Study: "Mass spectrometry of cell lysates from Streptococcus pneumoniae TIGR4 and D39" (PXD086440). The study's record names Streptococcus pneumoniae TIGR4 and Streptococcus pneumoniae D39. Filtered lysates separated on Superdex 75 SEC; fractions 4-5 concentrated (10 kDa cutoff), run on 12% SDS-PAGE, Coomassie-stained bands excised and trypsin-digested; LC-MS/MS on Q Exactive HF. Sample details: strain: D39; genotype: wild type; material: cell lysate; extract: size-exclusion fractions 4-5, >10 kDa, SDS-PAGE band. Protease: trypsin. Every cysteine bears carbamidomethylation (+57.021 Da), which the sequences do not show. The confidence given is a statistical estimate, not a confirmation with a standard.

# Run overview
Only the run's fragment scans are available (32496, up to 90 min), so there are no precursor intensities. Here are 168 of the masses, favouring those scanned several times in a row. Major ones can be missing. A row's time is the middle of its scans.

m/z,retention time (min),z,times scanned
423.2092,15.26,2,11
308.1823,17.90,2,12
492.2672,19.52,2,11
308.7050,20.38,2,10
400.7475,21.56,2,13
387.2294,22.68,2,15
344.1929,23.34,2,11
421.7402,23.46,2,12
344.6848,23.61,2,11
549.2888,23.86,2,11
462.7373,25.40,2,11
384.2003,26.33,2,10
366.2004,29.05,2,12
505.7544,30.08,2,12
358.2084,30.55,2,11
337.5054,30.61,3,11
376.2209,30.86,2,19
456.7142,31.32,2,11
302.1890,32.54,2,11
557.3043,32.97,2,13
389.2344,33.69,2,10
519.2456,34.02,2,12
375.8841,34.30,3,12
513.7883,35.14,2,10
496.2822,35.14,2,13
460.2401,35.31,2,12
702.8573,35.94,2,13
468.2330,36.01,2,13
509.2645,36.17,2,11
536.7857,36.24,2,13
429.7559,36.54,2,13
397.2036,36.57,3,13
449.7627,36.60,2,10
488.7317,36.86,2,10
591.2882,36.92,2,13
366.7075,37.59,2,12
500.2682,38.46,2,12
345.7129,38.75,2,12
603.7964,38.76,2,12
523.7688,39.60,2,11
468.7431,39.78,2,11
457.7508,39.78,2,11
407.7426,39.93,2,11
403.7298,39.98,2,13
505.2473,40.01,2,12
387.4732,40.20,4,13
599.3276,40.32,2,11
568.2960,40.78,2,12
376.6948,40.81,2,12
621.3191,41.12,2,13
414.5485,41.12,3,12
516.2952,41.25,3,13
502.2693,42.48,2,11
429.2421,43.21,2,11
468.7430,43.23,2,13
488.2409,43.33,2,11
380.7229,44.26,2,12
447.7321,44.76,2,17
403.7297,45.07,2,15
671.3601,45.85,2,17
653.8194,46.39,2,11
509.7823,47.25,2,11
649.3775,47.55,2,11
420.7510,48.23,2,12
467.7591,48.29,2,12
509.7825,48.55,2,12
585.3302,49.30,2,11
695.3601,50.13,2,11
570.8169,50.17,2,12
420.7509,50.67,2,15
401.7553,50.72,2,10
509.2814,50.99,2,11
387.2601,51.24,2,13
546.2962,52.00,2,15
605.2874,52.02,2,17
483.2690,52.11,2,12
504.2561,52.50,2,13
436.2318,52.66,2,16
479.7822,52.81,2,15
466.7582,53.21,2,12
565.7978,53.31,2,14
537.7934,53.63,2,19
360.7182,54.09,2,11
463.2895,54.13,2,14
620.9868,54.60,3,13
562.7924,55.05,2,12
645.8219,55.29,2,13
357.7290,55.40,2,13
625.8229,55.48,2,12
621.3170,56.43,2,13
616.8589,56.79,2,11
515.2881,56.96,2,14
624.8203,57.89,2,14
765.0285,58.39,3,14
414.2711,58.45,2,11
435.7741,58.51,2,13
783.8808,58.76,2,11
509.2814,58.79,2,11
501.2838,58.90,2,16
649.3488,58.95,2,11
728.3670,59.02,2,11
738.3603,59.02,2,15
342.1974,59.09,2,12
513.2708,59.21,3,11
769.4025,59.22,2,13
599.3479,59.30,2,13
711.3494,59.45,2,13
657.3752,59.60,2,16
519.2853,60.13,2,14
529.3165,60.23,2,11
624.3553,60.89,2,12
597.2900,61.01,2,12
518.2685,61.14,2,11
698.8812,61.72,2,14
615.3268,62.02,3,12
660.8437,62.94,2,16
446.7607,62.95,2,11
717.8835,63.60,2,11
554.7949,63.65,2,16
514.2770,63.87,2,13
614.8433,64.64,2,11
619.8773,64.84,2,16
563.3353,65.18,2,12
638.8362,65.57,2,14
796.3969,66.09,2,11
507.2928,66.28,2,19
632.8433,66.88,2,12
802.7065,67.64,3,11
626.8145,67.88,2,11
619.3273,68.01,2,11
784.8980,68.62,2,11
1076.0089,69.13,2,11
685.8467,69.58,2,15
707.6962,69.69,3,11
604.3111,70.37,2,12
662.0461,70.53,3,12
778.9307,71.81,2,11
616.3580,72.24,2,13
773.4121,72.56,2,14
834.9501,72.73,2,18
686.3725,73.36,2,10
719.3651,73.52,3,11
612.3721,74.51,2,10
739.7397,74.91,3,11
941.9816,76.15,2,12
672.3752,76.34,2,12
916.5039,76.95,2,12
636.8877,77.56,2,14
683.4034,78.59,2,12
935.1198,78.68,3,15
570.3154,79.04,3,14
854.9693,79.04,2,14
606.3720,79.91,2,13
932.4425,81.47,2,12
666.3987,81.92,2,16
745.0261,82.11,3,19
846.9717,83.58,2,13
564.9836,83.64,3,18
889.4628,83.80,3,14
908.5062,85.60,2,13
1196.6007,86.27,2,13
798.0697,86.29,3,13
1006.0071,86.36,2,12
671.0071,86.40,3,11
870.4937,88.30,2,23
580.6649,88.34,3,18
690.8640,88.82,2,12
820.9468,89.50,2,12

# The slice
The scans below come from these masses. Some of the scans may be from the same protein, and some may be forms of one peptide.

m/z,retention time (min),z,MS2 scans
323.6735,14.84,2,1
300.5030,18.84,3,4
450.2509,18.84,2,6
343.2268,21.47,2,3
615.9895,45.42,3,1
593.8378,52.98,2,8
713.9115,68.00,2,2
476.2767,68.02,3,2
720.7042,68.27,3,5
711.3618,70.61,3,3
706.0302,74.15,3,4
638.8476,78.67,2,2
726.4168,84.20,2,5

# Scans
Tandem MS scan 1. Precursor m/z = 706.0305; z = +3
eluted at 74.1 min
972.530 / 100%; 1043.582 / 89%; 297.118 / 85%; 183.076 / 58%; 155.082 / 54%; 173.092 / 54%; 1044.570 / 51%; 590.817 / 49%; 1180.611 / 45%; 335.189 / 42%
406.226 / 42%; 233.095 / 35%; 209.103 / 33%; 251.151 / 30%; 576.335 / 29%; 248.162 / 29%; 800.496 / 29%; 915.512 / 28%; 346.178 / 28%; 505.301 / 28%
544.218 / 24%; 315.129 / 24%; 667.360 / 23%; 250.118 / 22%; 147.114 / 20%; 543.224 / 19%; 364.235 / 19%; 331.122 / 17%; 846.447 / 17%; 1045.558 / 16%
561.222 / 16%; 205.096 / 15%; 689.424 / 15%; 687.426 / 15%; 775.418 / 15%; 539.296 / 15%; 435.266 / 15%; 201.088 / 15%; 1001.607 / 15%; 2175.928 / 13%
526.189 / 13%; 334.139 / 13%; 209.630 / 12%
Assignment: EANYTMLLHAGPEIAVASTK
Estimated confidence: 50%
Next best: EANYTMILHAGPEIAVASTK [50%]
I/L variants: identical fragment masses.
Assignments, taking the likeliest candidate:
147.11	y1 +K
248.16	y2 +T
335.19	y3 +S
406.23	y4 +A
505.30	y5 +V
576.34	y6 +A
689.42	y7 +I
915.51	y9 +PE
972.53	y10 +G
1043.58	y11 +A
1180.61	y12 +H
590.82	y12 2+
201.09	b2 +EA
315.13	b3 +N
183.08	b2-H2O
297.12	b3-H2O
561.22	b5-H2O
173.09	a2
155.08	int(GP)
209.10	int(HA)
233.10	int(TM)
251.15	int(LH)
346.18	int(TML)
364.24	int(LLH)

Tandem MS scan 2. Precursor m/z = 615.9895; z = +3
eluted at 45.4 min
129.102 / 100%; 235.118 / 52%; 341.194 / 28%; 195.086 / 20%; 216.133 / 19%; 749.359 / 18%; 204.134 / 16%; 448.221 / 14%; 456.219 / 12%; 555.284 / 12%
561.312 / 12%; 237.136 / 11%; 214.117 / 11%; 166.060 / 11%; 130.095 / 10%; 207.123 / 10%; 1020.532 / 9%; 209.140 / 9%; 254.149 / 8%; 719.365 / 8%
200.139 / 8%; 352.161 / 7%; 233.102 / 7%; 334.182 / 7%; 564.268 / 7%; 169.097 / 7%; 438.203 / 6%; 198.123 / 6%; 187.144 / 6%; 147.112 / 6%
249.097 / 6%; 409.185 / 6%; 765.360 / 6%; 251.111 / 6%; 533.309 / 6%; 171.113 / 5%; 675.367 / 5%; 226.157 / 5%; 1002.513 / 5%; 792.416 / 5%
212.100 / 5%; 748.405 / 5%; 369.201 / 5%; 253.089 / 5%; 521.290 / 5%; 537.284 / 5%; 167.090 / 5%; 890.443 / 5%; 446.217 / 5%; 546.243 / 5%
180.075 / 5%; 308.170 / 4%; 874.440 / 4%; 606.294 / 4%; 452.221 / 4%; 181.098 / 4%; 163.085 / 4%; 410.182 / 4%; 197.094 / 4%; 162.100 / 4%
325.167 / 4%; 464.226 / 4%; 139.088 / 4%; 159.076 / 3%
Assignment: not identified

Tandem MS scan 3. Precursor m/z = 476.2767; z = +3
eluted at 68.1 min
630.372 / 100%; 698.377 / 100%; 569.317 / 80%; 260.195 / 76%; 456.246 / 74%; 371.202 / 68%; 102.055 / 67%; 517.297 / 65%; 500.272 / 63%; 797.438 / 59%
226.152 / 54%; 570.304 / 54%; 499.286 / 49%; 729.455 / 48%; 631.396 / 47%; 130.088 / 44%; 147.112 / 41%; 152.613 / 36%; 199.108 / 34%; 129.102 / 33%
Assignment: KPTELEVLQEIK
Estimated confidence: 99%
Next best: -
Assignments:
147.11	y1 +K
260.20	y2 +I
517.30	y4 +QE
630.37	y5 +L
729.46	y6 +V
226.15	b2 +KP
456.25	b4 +TE
698.38	b6 +LE
797.44	b7 +V
129.10	y1-H2O
130.09	y1-NH3
499.29	y4-H2O
500.27	y4-NH3
199.11	int(PT)
102.06	E immonium

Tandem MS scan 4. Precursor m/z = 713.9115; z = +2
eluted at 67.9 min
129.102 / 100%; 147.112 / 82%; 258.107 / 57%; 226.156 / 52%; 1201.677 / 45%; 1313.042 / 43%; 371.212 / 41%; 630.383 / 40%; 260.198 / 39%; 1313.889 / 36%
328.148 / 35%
Same neutral mass as scan 3, at another charge and at about the same time. The peaks in common include that scan's b2, y1, y2 and y5.
Assignment: KPTELEVLQEIK
Estimated confidence: 90%
Next best: -
Assignments:
147.11	y1 +K
260.20	y2 +I
630.38	y5 +LQE
1201.68	y10
226.16	b2 +KP
129.10	y1-H2O
258.11	int(QE)
328.15	int(PTE)

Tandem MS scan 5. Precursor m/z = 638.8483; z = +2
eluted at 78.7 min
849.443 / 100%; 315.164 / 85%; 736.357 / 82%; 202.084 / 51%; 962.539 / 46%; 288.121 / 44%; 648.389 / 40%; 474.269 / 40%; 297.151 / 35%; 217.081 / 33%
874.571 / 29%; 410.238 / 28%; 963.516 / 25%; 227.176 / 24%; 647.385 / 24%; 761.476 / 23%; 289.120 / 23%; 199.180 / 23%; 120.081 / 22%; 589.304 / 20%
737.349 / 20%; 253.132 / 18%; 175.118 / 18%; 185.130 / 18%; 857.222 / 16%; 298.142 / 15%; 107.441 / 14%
Assignment: NSLILFDELGR
Estimated confidence: 99%
Next best: -
Assignments:
175.12	y1 +R
474.27	y4 +ELG
589.30	y5 +D
736.36	y6 +F
849.44	y7 +L
962.54	y8 +I
202.08	b2 +NS
315.16	b3 +L
297.15	b3-H2O
298.14	b3-NH3
410.24	b4-H2O
199.18	int(LI-CO)
227.18	int(LI)
120.08	F immonium

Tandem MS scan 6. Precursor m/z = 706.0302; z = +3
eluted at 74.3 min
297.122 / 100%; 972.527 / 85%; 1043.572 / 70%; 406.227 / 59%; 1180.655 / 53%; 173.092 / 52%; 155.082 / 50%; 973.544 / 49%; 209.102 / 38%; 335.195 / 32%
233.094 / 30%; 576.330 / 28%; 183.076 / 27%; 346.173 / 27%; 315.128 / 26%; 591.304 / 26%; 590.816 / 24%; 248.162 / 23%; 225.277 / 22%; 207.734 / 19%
Assignment: EANYTMLLHAGPEIAVASTK
Estimated confidence: 45%
Next best: EANYTMILHAGPEIAVASTK [45%]
I/L variants: identical fragment masses.
Assignments, taking the likeliest candidate:
248.16	y2 +TK
335.20	y3 +S
406.23	y4 +A
576.33	y6 +AV
972.53	y10
1043.57	y11 +A
1180.66	y12 +H
590.82	y12 2+
315.13	b3 +EAN
183.08	b2-H2O
297.12	b3-H2O
173.09	a2
155.08	int(GP)
209.10	int(HA)
233.09	int(TM)

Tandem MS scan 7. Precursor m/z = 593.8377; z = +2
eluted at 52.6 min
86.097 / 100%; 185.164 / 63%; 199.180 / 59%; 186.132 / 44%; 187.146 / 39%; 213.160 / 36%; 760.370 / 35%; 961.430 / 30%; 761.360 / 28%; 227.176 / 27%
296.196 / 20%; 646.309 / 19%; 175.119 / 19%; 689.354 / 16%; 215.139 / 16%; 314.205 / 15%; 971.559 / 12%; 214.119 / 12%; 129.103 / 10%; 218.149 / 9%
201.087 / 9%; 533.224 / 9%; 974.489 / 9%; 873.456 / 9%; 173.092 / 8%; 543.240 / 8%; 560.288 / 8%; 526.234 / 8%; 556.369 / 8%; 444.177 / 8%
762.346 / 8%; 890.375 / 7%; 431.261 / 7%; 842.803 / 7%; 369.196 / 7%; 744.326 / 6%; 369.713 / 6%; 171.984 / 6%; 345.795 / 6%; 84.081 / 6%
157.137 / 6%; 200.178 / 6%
Assignment: VLTIAEENVAK
Estimated confidence: 99%
Next best: -
Assignments:
218.15	y2 +AK
431.26	y4 +NV
689.35	y6 +EE
760.37	y7 +A
873.46	y8 +I
213.16	b2 +VL
314.21	b3 +T
129.10	y1-H2O
296.20	b3-H2O
185.16	a2
173.09	int(AE-CO)
201.09	int(AE)
214.12	int(NV)
215.14	int(LT)
84.08	K-NH3 immonium
86.10	L/I immonium

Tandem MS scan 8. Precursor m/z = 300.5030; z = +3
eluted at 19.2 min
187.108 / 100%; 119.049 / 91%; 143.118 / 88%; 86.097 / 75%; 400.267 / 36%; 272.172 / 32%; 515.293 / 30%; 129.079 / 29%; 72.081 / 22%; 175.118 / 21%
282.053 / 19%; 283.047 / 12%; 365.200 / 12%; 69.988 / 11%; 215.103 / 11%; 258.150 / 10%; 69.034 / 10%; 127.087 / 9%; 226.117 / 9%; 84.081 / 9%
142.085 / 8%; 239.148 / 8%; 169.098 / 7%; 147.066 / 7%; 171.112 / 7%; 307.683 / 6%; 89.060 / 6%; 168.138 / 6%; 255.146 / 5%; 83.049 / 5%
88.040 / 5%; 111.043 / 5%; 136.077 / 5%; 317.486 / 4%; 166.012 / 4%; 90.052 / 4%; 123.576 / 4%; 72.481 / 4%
Assignment: GLDVDKPR
Estimated confidence: 99%
Next best: -
Assignments:
175.12	y1 +R
272.17	y2 +P
400.27	y3 +K
515.29	y4 +D
258.15	y4 2+
307.68	y5 2+ +V
365.20	y6 2+ +D
171.11	b2 +GL
255.15	y2-NH3
143.12	a2
187.11	int(DV-CO)
215.10	int(DV)
72.08	V immonium
84.08	K-NH3 immonium
86.10	L/I immonium
88.04	D immonium

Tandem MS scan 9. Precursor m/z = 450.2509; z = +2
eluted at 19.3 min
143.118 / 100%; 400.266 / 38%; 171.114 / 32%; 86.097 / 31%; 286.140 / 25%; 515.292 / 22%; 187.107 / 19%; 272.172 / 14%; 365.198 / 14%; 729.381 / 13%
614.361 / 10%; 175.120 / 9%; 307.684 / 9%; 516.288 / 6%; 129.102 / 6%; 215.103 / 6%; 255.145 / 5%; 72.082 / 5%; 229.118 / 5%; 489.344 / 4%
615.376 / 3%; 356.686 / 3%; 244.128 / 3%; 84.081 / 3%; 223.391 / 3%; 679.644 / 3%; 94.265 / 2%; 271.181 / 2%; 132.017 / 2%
Same neutral mass as scan 8, in a different charge state and at about the same time. The peaks in common include scan 8's b2, y1, y2, y3, y4, y5 2+ and y6 2+.
Assignment: GLDVDKPR
Estimated confidence: 99%
Next best: -
Assignments:
175.12	y1 +R
272.17	y2 +P
400.27	y3 +K
515.29	y4 +D
614.36	y5 +V
307.68	y5 2+
729.38	y6 +D
365.20	y6 2+
171.11	b2 +GL
286.14	b3 +D
255.15	y2-NH3
356.69	y6-NH3 2+
143.12	a2
187.11	int(DV-CO)
215.10	int(DV)
229.12	int(LD)
244.13	int(DK)
72.08	V immonium
84.08	K-NH3 immonium
86.10	L/I immonium

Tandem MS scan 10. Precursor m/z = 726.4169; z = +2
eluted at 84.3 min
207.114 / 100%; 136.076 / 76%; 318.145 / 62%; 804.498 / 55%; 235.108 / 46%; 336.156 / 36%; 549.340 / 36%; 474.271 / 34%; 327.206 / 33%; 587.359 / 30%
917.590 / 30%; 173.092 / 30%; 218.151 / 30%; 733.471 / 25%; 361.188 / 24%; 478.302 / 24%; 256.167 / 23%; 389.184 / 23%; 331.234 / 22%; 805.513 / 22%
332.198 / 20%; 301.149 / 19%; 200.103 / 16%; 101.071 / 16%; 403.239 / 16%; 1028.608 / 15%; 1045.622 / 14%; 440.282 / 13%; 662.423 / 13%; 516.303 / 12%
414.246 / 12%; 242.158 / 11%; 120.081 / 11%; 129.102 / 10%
Assignment: AYTAQIAALAFLAK
Estimated confidence: 99%
Next best: -
Assignments:
218.15	y2 +AK
331.23	y3 +L
478.30	y4 +F
549.34	y5 +A
662.42	y6 +L
804.50	y8 +AA
917.59	y9 +I
235.11	b2 +AY
336.16	b3 +T
129.10	y1-H2O
1028.61	y10-NH3
318.15	b3-H2O
389.18	b4-H2O
207.11	a2
173.09	int(TA)
200.10	int(AQ)
256.17	int(IAA)
301.15	int(TAQ)
332.20	int(LAF)
101.07	Q immonium
120.08	F immonium
136.08	Y immonium

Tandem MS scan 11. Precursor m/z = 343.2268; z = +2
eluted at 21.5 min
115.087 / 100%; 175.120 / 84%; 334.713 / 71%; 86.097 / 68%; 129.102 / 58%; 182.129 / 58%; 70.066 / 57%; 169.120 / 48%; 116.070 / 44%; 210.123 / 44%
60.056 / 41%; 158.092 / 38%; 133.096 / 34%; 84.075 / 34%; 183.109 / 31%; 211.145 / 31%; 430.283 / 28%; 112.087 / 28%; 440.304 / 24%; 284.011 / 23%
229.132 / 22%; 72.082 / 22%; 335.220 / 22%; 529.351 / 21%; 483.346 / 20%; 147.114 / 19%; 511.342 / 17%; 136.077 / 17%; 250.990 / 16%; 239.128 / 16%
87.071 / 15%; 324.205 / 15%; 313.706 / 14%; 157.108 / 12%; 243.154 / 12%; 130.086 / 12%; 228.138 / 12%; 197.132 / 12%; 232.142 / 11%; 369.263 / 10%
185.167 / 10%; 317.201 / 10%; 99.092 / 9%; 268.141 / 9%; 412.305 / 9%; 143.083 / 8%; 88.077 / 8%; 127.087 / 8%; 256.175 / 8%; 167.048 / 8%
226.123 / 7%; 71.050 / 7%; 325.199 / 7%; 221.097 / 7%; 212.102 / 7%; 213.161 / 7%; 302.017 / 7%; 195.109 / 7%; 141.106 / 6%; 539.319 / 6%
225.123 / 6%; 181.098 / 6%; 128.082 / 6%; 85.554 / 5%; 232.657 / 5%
Assignment: no reliable match

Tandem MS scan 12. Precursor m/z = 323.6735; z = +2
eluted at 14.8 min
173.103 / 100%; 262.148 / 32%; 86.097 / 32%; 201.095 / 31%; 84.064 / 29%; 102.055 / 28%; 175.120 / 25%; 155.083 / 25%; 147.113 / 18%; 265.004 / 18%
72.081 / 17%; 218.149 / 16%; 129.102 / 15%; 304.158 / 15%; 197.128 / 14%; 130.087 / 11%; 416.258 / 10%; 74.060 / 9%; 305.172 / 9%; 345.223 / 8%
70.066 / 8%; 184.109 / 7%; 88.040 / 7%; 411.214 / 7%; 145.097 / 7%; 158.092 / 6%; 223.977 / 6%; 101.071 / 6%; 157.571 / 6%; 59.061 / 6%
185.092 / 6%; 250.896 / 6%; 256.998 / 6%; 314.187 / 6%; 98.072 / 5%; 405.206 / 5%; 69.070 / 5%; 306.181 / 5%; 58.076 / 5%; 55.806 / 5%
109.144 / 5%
Assignment: none found

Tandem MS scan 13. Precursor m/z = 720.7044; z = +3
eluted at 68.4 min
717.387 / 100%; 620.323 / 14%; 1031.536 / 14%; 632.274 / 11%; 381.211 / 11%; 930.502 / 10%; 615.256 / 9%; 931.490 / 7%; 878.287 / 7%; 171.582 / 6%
Assignment: ANEM[+15.9949]GIPSLTVTNVPGSTLSR
Estimated confidence: 60%
Next best: anything else [40%]
Assignments:
717.39	y7
930.50	y9 +NV
1031.54	y10 +T
632.27	b6
615.26	b6-NH3

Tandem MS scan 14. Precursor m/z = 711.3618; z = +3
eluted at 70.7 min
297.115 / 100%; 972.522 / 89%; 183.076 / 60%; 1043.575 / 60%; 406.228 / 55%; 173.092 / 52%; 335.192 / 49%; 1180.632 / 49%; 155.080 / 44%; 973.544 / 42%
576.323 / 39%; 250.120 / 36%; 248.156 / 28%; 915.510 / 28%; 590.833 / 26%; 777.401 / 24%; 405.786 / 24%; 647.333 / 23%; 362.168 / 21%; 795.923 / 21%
Assignment: EANYTM[+15.9949]LLHAGPEIAVASTK
Estimated confidence: 45%
Next best: EANYTM[+15.9949]ILHAGPEIAVASTK [45%]
I/L variants: identical fragment masses.
Assignments, taking the likeliest candidate:
248.16	y2 +TK
335.19	y3 +S
406.23	y4 +A
915.51	y9
972.52	y10 +G
1043.58	y11 +A
1180.63	y12 +H
183.08	b2-H2O
297.12	b3-H2O
173.09	a2
155.08	int(GP)

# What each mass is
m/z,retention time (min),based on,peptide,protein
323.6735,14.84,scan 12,unlabelled,-
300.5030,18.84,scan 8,GLDVDKPR,glmS
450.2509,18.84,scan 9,GLDVDKPR,glmS
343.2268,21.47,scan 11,unlabelled,-
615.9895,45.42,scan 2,unlabelled,-
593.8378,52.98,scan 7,VLTIAEENVAK,glmS
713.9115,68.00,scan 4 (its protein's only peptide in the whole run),KPTELEVLQEIK,mscL (rests on one peptide)
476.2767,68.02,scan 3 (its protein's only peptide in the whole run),KPTELEVLQEIK,mscL (rests on one peptide)
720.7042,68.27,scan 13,ANEM[+15.9949]GIPSLTVTNVPGSTLSR (uncertain),"glmS, if the peptide is right"
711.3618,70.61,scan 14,EANYTM[+15.9949]LLHAGPEIAVASTK (I or L uncertain),glmS
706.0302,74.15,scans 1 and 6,EANYTMLLHAGPEIAVASTK (I or L uncertain),glmS
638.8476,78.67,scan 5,NSLILFDELGR,mutS
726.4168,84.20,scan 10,AYTAQIAALAFLAK,glmS

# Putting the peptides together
- Scans 1, 6, 7, 8, 9, 10 and 14: 4 peptides of Glutamine--fructose-6-phosphate aminotransferase [isomerizing] (glmS, Q97SQ9). These scans cover residues 381-414, 541-551 and 586-593 of its 602 residues. Scan 13 may belong here too.